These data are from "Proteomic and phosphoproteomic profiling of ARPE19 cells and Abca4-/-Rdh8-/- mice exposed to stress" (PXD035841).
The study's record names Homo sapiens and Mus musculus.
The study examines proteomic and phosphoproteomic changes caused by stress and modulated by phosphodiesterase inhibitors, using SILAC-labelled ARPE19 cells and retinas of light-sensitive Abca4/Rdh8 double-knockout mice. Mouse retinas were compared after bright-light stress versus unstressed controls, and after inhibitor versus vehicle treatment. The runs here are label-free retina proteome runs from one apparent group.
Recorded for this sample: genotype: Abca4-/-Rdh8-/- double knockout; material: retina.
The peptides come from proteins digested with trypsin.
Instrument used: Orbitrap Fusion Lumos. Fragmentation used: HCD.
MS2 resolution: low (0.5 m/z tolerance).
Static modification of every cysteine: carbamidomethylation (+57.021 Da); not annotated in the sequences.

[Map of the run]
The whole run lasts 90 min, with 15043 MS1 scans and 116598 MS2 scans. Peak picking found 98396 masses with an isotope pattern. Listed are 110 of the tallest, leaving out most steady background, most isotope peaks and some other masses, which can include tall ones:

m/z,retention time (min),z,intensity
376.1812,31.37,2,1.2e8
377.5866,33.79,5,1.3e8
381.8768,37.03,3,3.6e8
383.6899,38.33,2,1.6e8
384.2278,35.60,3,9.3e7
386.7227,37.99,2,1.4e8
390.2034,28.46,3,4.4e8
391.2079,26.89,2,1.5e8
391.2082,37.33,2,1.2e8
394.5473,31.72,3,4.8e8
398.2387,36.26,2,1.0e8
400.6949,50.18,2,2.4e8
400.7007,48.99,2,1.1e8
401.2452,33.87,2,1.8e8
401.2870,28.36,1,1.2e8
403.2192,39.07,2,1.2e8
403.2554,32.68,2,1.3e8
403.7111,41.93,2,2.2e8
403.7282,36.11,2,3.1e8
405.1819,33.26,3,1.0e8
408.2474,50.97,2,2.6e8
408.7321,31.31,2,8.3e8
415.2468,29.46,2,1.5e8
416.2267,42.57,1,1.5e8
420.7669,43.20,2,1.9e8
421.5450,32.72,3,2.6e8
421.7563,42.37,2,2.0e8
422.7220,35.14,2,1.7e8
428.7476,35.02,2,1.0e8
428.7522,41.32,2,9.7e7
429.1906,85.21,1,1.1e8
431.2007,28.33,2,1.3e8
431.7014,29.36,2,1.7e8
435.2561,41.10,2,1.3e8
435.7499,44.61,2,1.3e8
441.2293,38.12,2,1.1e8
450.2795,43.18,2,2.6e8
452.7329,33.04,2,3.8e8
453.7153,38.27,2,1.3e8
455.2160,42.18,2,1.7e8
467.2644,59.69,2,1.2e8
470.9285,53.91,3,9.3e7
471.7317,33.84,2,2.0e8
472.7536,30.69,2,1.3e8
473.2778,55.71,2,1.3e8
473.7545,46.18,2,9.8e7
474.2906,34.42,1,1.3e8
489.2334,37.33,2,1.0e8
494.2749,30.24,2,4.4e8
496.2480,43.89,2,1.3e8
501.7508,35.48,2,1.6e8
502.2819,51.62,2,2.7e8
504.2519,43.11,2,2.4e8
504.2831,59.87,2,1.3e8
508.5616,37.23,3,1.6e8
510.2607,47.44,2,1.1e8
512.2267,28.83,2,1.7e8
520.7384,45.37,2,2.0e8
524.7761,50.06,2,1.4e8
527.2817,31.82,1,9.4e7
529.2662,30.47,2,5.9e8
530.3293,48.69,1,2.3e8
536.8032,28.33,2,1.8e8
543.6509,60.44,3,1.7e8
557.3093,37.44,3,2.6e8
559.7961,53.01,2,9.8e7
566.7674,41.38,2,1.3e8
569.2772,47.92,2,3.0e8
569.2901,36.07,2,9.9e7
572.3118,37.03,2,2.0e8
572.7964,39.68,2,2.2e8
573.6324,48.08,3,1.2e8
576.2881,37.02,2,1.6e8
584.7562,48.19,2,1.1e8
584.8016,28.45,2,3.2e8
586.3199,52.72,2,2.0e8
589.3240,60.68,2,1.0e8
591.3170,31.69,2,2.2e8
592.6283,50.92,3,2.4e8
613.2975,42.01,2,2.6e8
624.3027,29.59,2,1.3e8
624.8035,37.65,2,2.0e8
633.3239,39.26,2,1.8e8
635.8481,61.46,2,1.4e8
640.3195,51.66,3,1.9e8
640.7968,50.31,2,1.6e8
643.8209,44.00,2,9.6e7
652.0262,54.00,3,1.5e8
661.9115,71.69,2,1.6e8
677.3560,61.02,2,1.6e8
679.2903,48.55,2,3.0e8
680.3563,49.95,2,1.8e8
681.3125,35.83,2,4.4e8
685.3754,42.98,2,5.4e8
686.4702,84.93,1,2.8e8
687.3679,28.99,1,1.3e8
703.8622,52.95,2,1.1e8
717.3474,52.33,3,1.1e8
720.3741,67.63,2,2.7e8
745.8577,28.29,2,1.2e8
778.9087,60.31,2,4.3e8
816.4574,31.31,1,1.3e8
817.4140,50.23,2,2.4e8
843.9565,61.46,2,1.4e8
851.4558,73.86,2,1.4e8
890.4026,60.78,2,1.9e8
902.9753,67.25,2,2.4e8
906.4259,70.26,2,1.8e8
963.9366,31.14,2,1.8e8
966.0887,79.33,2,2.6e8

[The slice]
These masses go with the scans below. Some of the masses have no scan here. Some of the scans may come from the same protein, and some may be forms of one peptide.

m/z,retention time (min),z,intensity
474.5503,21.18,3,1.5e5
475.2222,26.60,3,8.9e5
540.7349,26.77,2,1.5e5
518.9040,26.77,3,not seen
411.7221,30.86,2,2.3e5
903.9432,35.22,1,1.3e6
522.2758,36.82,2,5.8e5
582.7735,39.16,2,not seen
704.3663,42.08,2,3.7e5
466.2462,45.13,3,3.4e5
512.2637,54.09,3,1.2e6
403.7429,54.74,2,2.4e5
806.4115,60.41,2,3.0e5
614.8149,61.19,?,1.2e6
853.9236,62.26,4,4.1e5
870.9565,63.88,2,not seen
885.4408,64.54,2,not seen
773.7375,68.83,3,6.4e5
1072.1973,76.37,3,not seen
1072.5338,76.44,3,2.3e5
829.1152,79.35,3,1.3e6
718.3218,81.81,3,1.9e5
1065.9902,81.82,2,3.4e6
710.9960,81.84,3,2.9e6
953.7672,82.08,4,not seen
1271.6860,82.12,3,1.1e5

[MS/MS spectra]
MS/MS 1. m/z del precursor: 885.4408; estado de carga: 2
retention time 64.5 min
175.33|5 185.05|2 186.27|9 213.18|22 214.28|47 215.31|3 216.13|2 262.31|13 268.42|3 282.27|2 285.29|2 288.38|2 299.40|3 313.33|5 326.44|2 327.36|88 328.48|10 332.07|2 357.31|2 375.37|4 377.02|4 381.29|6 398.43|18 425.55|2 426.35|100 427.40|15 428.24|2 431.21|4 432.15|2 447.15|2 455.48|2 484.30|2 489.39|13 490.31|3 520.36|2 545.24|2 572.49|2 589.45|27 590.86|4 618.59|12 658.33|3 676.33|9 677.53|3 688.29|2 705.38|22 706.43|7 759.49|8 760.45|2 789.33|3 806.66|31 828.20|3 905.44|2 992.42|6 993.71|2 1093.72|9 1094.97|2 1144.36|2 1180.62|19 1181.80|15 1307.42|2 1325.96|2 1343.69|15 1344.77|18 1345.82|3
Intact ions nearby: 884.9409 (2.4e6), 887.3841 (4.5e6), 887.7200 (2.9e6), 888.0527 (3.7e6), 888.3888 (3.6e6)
Peak annotations: 175.33 y1, 262.31 y2, 375.37 y3, 489.39 y4, 618.59 y5, 705.38 y6, 806.66 y7, 905.44 y8, 1093.72 y10, 1180.62 y11, 590.86 y11++, 1343.69 y12, 214.28 b2, 357.31 y3-H2O, 1325.96 y12-H2O, 572.49 b5-H2O, 186.27 a2, 490.31 y4 isotope, 706.43 y6 isotope, 1181.80 y11 isotope
Match: [Carbamyl]-AVNVYSTSVTSENLSR (prob. 0.85); else something unlisted (prob. 0.15)

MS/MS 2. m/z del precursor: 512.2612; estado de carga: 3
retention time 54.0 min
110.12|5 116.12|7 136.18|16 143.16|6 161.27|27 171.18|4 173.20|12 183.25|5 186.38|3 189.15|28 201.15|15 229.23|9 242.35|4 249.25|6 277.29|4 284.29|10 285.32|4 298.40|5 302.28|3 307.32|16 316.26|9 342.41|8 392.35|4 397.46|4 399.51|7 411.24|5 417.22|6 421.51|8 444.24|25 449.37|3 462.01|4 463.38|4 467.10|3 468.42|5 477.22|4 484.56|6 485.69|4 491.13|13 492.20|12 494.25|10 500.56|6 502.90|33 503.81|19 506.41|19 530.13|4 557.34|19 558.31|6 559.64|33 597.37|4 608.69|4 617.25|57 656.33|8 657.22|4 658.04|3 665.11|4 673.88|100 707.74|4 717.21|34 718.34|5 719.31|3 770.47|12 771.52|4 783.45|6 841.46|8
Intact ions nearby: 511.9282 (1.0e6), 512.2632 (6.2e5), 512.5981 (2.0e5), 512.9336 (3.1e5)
Peak annotations: 307.32 y2, 444.24 y3, 557.34 y4, 656.33 y5, 770.47 y6, 841.46 y7, 502.90 y8++, 559.64 y9++, 617.25 y10++, 717.21 y12++, 189.15 b2, 302.28 b3, 417.22 b4, 171.18 b2-H2O, 284.29 b3-H2O, 110.12 imm(H), 136.18 imm(Y), 558.31 y4 isotope, 657.22 y5 isotope, 771.52 y6 isotope
Match: TSLDLYANVIHCK selected as M+1 (prob. 0.45); else TSLDLYAN[Deamidated]VIHCK (prob. 0.15); else something unlisted (prob. 0.40)
A deamidated peptide is hard to tell from a heavier isotope of the unmodified one.

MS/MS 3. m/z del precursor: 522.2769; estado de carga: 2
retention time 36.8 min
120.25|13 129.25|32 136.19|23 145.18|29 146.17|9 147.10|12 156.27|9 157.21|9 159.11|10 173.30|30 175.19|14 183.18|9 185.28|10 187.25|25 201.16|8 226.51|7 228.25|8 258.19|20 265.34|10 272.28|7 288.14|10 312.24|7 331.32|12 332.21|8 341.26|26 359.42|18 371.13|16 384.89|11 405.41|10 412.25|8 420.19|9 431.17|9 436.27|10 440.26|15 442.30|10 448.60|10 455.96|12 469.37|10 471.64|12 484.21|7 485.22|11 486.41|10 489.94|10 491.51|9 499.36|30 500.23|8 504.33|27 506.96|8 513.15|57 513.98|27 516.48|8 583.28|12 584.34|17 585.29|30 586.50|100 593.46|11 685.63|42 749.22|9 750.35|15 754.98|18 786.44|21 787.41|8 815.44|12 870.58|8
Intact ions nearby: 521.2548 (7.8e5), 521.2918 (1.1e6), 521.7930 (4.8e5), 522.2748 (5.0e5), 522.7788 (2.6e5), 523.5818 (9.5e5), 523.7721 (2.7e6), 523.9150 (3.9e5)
Peak annotations: 175.19 y1, 371.13 y3, 442.30 y4, 499.36 y5, 586.50 y6, 685.63 y7, 786.44 y8, 187.25 b2, 258.19 b3, 359.42 b4, 157.21 y1-H2O, 341.26 b4-H2O, 440.26 b5-H2O, 584.34 b7-H2O, 159.11 a2, 331.32 a4, 513.15 parent-H2O++, 500.23 y5 isotope, 787.41 y8 isotope
Match: DAATVSGAPVR (prob. 0.99)

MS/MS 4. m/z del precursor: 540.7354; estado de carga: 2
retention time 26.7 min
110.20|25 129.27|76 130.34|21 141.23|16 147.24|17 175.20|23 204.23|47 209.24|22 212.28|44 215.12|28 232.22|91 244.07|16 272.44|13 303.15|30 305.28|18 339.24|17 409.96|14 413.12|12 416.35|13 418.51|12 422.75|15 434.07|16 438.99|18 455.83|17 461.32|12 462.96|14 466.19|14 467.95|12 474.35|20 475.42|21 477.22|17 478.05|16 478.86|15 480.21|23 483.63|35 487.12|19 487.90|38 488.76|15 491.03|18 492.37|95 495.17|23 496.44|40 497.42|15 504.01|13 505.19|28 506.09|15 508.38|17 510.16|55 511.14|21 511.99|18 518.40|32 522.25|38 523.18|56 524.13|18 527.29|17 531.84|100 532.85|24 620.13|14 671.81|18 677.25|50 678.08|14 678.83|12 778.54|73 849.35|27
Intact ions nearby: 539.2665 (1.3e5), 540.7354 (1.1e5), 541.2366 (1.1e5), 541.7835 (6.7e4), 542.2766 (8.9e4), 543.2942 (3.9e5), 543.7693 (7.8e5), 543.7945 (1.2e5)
Peak annotations: 147.24 y1, 305.28 y3, 677.25 y7, 339.24 y7++, 778.54 y8, 849.35 y9, 232.22 b2, 303.15 b3, 461.32 b5, 518.40 b6, 129.27 y1-H2O, 204.23 y2 or a2, 531.84 parent-H2O++, 678.08 y7 isotope
Match: ACATGGEETGK (prob. 0.99)

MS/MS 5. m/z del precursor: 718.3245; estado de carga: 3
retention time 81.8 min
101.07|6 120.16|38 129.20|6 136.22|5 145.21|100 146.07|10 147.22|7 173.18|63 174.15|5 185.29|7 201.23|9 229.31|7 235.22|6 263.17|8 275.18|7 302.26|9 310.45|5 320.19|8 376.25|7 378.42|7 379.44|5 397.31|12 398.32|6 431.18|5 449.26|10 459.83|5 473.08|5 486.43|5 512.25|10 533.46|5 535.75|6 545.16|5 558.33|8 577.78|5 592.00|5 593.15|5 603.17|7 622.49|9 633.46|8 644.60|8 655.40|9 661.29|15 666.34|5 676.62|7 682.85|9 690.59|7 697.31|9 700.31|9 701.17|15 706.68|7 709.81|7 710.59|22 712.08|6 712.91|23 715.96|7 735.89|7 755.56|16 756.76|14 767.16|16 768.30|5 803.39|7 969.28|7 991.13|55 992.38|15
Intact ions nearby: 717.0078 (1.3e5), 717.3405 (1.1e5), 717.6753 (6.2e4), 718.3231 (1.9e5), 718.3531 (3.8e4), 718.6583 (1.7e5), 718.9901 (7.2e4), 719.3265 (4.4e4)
Peak annotations: 310.45 y2, 397.31 y3, 512.25 y4, 755.56 y6, 991.13 y17++, 173.18 b2, 320.19 b3, 700.31 b13++, 129.20 y1-H2O, 302.26 b3-H2O, 145.21 a2, 120.16 imm(F), 136.22 imm(Y)
Match: TAFDDAIAELDTLNEDSYK plus a sodium ion in place of a proton (+21.982 Da), site not determined (prob. 0.90)

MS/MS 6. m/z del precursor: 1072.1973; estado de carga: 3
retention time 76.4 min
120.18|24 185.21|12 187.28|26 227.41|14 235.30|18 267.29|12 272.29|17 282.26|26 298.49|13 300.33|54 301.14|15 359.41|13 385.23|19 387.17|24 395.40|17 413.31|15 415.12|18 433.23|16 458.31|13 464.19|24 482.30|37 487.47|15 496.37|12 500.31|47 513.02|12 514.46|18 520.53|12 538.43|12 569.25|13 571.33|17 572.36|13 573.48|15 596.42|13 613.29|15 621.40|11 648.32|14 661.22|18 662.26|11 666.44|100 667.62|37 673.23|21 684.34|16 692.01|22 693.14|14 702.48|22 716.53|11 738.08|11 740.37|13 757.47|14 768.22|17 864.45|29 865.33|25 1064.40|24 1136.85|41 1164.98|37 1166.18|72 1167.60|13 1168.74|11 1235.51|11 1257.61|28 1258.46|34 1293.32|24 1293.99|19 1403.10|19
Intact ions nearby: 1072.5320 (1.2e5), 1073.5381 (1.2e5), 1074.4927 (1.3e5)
Peak annotations: 569.25 y5, 666.44 y6, 864.45 y8, 1064.40 y10, 1164.98 y22++, 1257.61 y24++, 300.33 b3, 413.31 b4, 500.31 b5, 702.48 b7, 282.26 b3-H2O, 395.40 b4-H2O, 613.29 b6-H2O, 684.34 b7-H2O, 272.29 a3, 187.28 b2 or y2-NH3, 482.30 b5-H2O or y9++, 120.18 imm(F), 667.62 y6 isotope
Match: EGLLSMANAGPNTNGSQFFITTVPTPHLDGK (prob. 0.90)

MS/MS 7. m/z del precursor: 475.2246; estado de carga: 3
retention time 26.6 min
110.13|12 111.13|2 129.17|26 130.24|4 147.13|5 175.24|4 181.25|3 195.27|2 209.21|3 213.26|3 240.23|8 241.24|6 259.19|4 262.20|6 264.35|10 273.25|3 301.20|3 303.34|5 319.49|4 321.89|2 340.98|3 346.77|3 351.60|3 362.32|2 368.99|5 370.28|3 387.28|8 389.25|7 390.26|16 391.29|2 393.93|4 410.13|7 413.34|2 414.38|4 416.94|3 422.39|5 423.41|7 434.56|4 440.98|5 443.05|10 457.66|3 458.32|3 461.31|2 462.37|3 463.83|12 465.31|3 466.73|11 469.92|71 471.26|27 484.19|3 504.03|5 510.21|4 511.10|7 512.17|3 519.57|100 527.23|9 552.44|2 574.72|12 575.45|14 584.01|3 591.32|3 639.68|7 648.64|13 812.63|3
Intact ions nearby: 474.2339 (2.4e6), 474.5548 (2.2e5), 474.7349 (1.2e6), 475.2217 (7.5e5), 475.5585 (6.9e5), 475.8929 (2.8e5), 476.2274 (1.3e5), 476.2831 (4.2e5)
Peak annotations: 175.24 y1, 303.34 y3, 390.26 y4, 527.23 y5, 264.35 y5++, 422.39 y9++, 519.57 y11++, 648.64 y13++, 387.28 b3, 484.19 b4, 574.72 y12-H2O++, 110.13 imm(H), 391.29 y4 isotope
Match: KEEPPGGSDHSGAR (prob. 0.99)

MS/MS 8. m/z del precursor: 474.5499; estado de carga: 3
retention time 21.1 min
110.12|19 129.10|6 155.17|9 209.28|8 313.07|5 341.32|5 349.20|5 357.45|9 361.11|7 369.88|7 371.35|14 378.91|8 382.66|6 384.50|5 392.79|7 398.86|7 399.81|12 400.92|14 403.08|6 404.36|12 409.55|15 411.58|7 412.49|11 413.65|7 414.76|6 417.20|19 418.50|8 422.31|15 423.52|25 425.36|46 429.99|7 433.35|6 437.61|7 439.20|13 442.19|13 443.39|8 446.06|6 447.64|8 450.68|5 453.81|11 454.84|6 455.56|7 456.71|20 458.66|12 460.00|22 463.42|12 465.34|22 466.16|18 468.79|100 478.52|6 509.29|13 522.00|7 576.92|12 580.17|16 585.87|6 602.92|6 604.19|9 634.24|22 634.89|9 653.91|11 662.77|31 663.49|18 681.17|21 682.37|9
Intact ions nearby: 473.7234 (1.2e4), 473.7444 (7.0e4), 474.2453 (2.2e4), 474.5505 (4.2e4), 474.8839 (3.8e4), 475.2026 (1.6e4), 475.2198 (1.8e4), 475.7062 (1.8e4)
Peak annotations: 349.20 y3, 509.29 y4, 580.17 y5, 681.17 y6, 341.32 y6++, 409.55 y7++, 585.87 y10++, 634.24 y11++, 662.77 y12++, 155.17 b2, 604.19 b6, 371.35 b7++, 468.79 parent-H2O+++, 110.12 imm(H)
Match: PGPQSHHTACSSR (prob. 0.99)

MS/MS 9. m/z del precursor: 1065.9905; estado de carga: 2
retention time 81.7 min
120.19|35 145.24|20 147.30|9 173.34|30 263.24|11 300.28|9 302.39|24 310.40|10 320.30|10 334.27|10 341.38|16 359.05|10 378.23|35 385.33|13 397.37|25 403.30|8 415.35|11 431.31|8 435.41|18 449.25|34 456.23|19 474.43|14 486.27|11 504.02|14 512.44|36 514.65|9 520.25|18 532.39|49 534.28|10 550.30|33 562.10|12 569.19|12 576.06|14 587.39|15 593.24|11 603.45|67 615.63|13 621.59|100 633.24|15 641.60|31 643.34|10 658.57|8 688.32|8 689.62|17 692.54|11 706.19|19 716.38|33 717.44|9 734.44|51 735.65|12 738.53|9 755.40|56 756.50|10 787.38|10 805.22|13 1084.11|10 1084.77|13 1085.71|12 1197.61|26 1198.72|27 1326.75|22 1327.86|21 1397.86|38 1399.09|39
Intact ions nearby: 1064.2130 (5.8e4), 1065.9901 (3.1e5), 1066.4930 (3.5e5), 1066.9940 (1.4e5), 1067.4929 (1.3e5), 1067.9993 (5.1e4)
Against scan 5, this peptide measures about 21.99 Da lighter. The peaks in common include scan 5's b2, b3, y2, y3, y4 and y6.
Peak annotations: 147.30 y1, 310.40 y2, 397.37 y3, 512.44 y4, 641.60 y5, 755.40 y6, 1084.77 y9, 1197.61 y10, 1326.75 y11, 1397.86 y12, 173.34 b2, 320.30 b3, 435.41 b4, 550.30 b5, 621.59 b6, 734.44 b7, 738.53 y6-NH3, 302.39 b3-H2O, 532.39 b5-H2O, 603.45 b6-H2O, 716.38 b7-H2O, 787.38 b8-H2O, 145.24 a2, 120.19 imm(F), 717.44 b7-H2O isotope, 756.50 y6 isotope, 1085.71 y9 isotope, 1327.86 y11 isotope
Match: TAFDDAIAELDTLNEDSYK (prob. 0.99)

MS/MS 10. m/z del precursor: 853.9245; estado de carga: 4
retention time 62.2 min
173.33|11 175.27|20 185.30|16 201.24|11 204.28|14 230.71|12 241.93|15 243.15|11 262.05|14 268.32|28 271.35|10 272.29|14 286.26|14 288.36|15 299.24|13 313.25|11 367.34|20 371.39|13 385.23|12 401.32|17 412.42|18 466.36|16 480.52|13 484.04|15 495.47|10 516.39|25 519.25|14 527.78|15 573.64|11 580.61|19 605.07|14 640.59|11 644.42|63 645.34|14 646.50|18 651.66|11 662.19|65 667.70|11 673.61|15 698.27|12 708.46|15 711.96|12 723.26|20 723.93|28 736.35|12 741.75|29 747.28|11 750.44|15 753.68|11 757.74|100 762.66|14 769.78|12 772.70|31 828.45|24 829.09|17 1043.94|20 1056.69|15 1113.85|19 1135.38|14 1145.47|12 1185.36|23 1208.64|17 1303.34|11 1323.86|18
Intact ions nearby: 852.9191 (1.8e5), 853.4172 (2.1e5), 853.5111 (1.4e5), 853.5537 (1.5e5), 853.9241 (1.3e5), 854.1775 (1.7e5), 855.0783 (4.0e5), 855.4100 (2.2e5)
Peak annotations: 175.27 y1, 288.36 y2, 401.32 y3, 201.24 y3++, 516.39 y4, 644.42 y5, 757.74 y6, 299.24 b3, 412.42 b4, 723.26 b21+++, 1185.36 b23++, 271.35 a3 or y2-NH3, 828.45 y7 or y23+++, 645.34 y5 isotope
Match: KAVLASMDNENMHTPDIGGQGTTSQAIQDIIR selected as M+1 (prob. 0.75); else something unlisted (prob. 0.25)

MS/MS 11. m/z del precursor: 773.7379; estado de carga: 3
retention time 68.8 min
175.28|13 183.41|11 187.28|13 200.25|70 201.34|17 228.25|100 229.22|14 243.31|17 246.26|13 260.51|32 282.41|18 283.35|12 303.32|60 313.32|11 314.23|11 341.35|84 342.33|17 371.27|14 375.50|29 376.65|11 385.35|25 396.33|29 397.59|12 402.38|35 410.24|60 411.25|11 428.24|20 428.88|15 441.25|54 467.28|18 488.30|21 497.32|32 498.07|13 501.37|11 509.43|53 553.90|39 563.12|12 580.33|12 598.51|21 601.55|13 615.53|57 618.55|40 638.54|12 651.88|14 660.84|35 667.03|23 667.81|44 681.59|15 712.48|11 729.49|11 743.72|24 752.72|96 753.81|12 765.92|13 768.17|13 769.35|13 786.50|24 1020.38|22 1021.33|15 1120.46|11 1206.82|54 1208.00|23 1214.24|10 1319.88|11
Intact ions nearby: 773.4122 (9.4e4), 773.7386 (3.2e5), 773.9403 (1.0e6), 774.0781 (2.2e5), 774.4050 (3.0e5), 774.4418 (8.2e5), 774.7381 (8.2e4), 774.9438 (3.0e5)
Peak annotations: 260.51 y2, 375.50 y3, 601.55 y5, 729.49 y6, 681.59 b7, 341.35 b7++, 752.72 b8, 497.32 b10++, 553.90 b11++, 618.55 b12++, 243.31 y2-NH3, 768.17 parent-H2O+++, 376.65 y3 isotope, 753.81 b8 isotope
Match: NGGHEADAQILELNQQLLDLK (prob. 0.99)

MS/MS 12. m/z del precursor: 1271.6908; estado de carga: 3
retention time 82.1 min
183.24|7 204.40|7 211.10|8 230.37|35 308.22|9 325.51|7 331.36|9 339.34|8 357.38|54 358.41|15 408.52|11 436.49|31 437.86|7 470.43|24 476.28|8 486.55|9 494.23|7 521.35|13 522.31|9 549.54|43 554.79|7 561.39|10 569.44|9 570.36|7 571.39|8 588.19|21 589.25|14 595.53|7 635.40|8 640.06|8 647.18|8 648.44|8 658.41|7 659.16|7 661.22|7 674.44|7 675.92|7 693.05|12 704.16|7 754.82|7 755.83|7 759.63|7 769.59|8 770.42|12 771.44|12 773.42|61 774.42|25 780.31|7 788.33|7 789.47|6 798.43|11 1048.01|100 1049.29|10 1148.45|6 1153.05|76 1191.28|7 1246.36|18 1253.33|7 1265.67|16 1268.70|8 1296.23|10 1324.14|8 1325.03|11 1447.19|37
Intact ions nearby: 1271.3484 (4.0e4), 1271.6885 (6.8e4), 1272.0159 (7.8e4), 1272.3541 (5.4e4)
Peak annotations: 357.38 y3, 470.43 y4, 569.44 y5, 769.59 y7, 773.42 y14++, 1048.01 y19++, 1153.05 y21++, 1296.23 y24++, 339.34 y3-H2O, 183.24 b2-H2O, 561.39 b6-H2O, 788.33 b8-H2O, 1148.45 b11-NH3, 494.23 a5, 1265.67 parent-H2O+++, 358.41 y3 isotope
Match: LSSSFGNLDPFGTGQPLPPLQIPQQSAQHSIVLPLK selected as M+1 (prob. 0.50); else LSSSFGNLDPFGTGQPLPPLQ[Deamidated]IPQQSAQHSIVLPLK (prob. 0.25); else something unlisted (prob. 0.25)

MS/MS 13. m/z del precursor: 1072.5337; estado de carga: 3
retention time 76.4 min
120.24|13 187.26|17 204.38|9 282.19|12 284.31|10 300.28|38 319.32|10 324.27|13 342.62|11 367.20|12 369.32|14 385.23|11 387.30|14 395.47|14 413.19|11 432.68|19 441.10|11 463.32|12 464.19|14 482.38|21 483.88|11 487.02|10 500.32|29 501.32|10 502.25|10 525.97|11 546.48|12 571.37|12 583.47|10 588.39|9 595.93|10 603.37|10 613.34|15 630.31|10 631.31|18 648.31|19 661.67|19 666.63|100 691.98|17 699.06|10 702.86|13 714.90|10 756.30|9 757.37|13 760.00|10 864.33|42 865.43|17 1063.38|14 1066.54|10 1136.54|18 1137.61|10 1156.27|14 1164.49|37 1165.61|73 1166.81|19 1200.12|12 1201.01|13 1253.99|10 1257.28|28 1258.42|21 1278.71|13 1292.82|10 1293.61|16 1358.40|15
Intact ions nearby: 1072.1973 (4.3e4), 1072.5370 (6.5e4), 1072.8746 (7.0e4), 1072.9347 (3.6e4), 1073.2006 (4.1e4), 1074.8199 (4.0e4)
Peak annotations: 204.38 y2, 319.32 y3, 666.63 y6, 864.33 y8, 1165.61 y11, 583.47 y11++, 1278.71 y12, 1136.54 y21++, 1164.49 y22++, 1200.12 y23++, 1257.28 y24++, 1292.82 y25++, 1358.40 y26++, 300.28 b3, 413.19 b4, 500.32 b5, 631.31 b6, 282.19 b3-H2O, 613.34 b6-H2O, 603.37 a6, 187.26 b2 or y2-NH3, 482.38 b5-H2O or y9++, 1066.54 parent-H2O+++, 120.24 imm(F), 501.32 b5 isotope, 865.43 y8 isotope, 1166.81 y11 isotope
Match: EGLLSMANAGPNTNGSQFFITTVPTPHLDGK selected as M+1 (prob. 0.85); else something unlisted (prob. 0.15)

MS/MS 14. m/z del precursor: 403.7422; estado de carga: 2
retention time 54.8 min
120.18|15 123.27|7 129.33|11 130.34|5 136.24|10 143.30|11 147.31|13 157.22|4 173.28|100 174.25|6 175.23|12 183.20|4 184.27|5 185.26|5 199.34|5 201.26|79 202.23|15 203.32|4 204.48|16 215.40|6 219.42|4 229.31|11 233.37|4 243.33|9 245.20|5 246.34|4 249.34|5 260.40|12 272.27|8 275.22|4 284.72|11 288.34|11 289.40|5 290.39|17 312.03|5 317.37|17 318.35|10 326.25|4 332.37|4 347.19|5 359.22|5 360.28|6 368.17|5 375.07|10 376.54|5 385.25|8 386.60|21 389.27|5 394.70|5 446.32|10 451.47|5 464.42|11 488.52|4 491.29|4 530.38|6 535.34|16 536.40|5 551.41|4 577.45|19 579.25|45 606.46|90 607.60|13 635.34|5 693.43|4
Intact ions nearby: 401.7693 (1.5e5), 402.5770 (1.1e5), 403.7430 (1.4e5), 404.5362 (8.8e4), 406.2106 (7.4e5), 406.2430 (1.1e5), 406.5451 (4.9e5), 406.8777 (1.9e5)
Peak annotations: 147.31 y1, 317.37 y3, 464.42 y4, 535.34 y5, 606.46 y6, 201.26 b2, 272.27 b3, 183.20 b2-H2O, 173.28 a2, 120.18 imm(F), 536.40 y5 isotope, 607.60 y6 isotope
Match: SLAAFLGK (prob. 0.99)

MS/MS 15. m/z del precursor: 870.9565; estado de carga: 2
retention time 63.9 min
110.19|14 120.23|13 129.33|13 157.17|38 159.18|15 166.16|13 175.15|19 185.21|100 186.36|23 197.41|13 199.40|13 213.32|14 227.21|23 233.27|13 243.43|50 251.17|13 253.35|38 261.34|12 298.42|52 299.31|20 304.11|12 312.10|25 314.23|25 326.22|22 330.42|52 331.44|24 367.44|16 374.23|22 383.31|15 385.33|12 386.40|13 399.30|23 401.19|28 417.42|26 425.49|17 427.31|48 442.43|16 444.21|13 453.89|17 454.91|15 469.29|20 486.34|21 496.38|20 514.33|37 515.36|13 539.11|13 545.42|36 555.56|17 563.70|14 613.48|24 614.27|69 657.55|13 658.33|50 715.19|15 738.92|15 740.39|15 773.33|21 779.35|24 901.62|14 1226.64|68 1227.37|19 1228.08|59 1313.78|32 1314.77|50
Peak annotations: 175.15 y1, 304.11 y2, 417.42 y3, 545.42 y4, 658.33 y5, 901.62 y7, 1226.64 y10, 614.27 y10++, 1313.78 y11, 657.55 y11++, 185.21 b2, 298.42 b3, 427.31 b4, 514.33 b5, 740.39 b7, 496.38 b5-H2O, 157.17 a2, 486.34 a5, 399.30 a4 or y3-H2O, 515.36 b5 isotope
Match: LALESPEVQDLQLER selected as M+1 (prob. 0.60); else LALESPEVQ[Deamidated]DLQLER (prob. 0.20); else something unlisted (prob. 0.20)
A deamidated peptide is hard to tell from a heavier isotope of the unmodified one.

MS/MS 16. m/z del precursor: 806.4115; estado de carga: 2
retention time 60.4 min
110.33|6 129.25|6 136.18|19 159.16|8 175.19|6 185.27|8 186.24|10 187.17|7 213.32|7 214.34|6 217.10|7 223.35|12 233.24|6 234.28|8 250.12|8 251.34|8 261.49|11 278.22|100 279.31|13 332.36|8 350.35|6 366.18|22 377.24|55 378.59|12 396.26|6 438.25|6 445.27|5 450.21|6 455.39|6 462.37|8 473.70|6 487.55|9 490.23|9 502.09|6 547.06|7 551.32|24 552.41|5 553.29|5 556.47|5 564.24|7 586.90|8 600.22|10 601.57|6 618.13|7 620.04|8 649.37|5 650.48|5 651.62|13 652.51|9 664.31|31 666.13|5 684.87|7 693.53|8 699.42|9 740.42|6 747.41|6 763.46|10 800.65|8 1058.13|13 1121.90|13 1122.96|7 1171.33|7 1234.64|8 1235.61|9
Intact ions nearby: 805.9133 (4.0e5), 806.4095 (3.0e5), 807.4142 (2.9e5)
Peak annotations: 175.19 y1, 450.21 y3, 551.32 y4, 664.31 y5, 763.46 y6, 1121.90 y10, 1234.64 y11, 278.22 b2, 377.24 b3, 490.23 b4, 747.41 b7, 600.22 b6-H2O, 250.12 a2, 462.37 a4, 552.41 y4 isotope, 1122.96 y10 isotope
Match: YNVLGAETVLTQM[Oxidation]R selected as M+1 (prob. 0.90)

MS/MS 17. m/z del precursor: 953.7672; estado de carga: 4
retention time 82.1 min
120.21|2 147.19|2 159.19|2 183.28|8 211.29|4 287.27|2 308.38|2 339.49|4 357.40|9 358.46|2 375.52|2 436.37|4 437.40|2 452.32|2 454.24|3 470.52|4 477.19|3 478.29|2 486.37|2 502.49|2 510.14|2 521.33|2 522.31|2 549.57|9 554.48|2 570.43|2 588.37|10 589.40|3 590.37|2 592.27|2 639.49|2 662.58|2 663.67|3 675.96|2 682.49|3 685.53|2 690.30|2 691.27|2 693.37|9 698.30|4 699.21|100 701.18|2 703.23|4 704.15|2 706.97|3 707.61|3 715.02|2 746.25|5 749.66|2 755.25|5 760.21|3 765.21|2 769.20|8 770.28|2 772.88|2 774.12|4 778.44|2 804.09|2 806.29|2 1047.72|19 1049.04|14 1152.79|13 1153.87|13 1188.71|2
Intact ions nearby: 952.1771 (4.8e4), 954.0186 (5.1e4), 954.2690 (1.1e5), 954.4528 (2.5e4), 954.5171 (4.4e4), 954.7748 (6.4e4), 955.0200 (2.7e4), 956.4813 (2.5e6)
Peak annotations: 147.19 y1, 357.40 y3, 470.52 y4, 682.49 y6, 1047.72 y19++, 699.21 y19+++, 1152.79 y21++, 769.20 y21+++, 522.31 b5, 693.37 b7, 183.28 b2-H2O, 120.21 imm(F), 358.46 y3 isotope
Match: LSSSFGNLDPFGTGQPLPPLQIPQQSAQHSIVLPLK (prob. 0.90)

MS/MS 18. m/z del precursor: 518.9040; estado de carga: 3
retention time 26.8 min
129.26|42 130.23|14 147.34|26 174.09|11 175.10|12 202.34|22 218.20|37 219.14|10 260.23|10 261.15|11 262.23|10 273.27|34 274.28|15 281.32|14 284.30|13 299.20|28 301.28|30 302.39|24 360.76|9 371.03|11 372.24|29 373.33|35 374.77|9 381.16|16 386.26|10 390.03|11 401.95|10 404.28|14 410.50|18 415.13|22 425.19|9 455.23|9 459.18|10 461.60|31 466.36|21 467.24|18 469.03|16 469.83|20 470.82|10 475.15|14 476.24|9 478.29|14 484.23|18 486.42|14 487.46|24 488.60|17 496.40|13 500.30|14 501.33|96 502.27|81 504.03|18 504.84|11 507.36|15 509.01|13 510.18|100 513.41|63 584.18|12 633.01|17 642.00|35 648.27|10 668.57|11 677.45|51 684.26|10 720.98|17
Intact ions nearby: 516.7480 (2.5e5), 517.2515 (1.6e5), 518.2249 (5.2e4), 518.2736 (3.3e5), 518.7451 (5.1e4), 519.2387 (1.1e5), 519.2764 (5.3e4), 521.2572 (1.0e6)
Peak annotations: 147.34 y1, 284.30 y2, 469.03 y8++, 642.00 y11++, 677.45 y12++, 720.98 y13++, 202.34 b2, 273.27 b3, 129.26 y1-H2O
Match: NSADCATDNPKPHK (prob. 0.99)

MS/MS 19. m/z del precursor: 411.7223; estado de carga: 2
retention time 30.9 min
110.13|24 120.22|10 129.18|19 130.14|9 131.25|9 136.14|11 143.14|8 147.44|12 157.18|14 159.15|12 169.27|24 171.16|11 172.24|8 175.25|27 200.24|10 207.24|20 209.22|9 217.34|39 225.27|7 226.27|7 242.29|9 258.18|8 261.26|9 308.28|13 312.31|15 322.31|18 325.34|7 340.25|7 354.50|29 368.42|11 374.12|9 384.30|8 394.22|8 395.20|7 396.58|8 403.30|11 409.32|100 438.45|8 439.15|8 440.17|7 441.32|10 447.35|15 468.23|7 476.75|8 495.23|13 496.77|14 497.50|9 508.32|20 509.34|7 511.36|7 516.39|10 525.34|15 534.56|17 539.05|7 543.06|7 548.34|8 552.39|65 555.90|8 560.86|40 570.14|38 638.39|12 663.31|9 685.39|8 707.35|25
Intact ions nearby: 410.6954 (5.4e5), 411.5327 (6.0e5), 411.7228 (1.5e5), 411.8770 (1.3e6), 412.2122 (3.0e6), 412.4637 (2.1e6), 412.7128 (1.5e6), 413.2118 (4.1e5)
Peak annotations: nothing assigned
Match: unidentified

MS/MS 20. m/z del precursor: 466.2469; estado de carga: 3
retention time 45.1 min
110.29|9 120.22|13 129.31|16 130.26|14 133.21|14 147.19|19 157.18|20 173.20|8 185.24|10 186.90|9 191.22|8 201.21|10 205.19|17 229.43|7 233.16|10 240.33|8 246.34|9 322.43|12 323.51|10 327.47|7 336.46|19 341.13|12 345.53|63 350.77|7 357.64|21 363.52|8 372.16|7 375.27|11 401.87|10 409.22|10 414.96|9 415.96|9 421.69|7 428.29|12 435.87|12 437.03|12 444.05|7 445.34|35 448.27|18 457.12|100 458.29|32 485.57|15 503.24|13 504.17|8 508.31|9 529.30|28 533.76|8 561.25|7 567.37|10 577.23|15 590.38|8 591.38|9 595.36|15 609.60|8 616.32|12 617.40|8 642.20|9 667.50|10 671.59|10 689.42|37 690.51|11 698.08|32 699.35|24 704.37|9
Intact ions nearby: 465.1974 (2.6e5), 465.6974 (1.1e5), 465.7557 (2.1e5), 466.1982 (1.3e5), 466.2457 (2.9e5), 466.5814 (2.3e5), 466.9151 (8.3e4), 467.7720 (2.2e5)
Peak annotations: 147.19 y1, 529.30 y5, 689.42 y6, 345.53 y6++, 401.87 y7++, 445.34 y8++, 409.22 b4, 205.19 b4++, 508.31 b5, 595.36 b6, 690.51 y6 isotope
Match: VDHGVSLCALPTK (prob. 0.99)

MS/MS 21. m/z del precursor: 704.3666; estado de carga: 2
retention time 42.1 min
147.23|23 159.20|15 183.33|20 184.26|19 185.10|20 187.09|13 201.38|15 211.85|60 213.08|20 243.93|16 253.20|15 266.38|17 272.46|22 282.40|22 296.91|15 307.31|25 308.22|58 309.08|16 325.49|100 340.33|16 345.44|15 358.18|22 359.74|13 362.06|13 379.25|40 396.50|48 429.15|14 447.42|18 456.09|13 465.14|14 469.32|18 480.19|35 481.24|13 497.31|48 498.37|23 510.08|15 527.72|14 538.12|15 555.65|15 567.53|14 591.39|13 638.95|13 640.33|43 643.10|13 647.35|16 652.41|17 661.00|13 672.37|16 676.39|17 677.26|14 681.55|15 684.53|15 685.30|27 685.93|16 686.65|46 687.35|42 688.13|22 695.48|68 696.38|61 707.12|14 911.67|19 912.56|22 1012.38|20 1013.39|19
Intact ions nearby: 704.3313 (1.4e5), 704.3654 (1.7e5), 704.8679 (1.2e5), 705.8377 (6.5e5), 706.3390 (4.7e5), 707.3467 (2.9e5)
Peak annotations: 685.30 y7, 911.67 y9, 1012.38 y10, 647.35 y13++, 211.85 b2, 325.49 b3, 396.50 b4, 497.31 b5, 307.31 b3-H2O, 308.22 b3-NH3, 379.25 b4-NH3, 480.19 b5-NH3, 469.32 a5, 695.48 parent-H2O++, 481.24 b5-NH3 isotope
Match: NPLATPEGTGPTPR (prob. 0.99)

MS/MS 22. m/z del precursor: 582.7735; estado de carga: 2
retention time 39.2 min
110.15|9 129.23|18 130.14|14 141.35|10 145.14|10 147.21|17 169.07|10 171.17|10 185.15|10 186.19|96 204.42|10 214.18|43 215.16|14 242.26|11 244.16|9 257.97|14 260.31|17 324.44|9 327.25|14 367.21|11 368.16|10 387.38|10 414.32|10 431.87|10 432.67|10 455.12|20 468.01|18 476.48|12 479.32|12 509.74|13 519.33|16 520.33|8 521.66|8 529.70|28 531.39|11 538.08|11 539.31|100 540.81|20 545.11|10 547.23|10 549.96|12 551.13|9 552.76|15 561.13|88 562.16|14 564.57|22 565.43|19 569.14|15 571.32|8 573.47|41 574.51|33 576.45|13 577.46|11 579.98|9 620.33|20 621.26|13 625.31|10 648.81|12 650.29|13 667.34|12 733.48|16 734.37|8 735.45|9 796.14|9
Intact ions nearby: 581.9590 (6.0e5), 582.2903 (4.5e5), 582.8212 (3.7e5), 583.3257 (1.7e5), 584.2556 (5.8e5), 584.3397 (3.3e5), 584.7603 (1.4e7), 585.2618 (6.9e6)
Peak annotations: 147.21 y1, 260.31 y2, 519.33 y5, 620.33 y6, 733.48 y7, 145.14 b2, 129.23 y1-H2O, 242.26 y2-H2O or b3-H2O, 414.32 y4-H2O or b5-H2O, 573.47 parent-H2O++, 734.37 y7 isotope
Match: GSDGDLTSGDLK (prob. 0.99)

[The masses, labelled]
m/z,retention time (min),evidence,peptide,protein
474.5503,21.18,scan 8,PGPQSHHTACSSR,Rp1l1
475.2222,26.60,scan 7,KEEPPGGSDHSGAR,Amer2
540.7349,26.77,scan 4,ACATGGEETGK,Rp1l1
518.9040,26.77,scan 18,NSADCATDNPKPHK,Atrx
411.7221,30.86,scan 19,unknown,-
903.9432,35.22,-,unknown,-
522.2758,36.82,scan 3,DAATVSGAPVR,Rp1l1
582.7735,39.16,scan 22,GSDGDLTSGDLK,Rp1l1
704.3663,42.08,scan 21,NPLATPEGTGPTPR,Rp1l1
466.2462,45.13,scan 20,VDHGVSLCALPTK,Rp1l1
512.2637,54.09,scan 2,TSLDLYANVIHCK selected as M+1 (only a guess),"Idh3g, if the peptide is right"
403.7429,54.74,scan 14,SLAAFLGK,Rp1l1
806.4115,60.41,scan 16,YNVLGAETVLTQM[Oxidation]R selected as M+1,Hnrnpul2
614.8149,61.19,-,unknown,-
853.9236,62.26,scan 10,KAVLASMDNENMHTPDIGGQGTTSQAIQDIIR selected as M+1 (uncertain),"Idh3g, if the peptide is right"
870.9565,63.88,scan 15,LALESPEVQDLQLER selected as M+1 (uncertain),Vps37c
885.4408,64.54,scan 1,[Carbamyl]-AVNVYSTSVTSENLSR,Mapre3
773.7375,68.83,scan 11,NGGHEADAQILELNQQLLDLK,Mapre3
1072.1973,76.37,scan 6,EGLLSMANAGPNTNGSQFFITTVPTPHLDGK,Ppid
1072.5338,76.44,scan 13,EGLLSMANAGPNTNGSQFFITTVPTPHLDGK selected as M+1,Ppid
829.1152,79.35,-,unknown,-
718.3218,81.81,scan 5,"TAFDDAIAELDTLNEDSYK, carrying a sodium ion in place of a proton (+21.982 Da) at an undetermined site",Ywhag
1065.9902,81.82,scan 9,TAFDDAIAELDTLNEDSYK,Ywhag
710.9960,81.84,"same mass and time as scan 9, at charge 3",TAFDDAIAELDTLNEDSYK,Ywhag
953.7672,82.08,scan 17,LSSSFGNLDPFGTGQPLPPLQIPQQSAQHSIVLPLK,Sec31a
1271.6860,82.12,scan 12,LSSSFGNLDPFGTGQPLPPLQIPQQSAQHSIVLPLK selected as M+1 (only a guess),"Sec31a, if the peptide is right"

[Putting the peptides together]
- Scans 1 and 11: 2 peptides of Microtubule-associated protein RP/EB family member 3 (Mapre3, Q6PER3). These scans cover residues 2-17 and 193-213 of its 281 residues.
- Scans 3, 4, 8, 14, 20, 21 and 22: 7 peptides of Retinitis pigmentosa 1-like 1 protein (Rp1l1, Q8CGM2). These scans cover residues 185-192, 429-442, 1034-1046, 1225-1235, 1548-1558, 1752-1764 and 1778-1789 of its 1859 residues.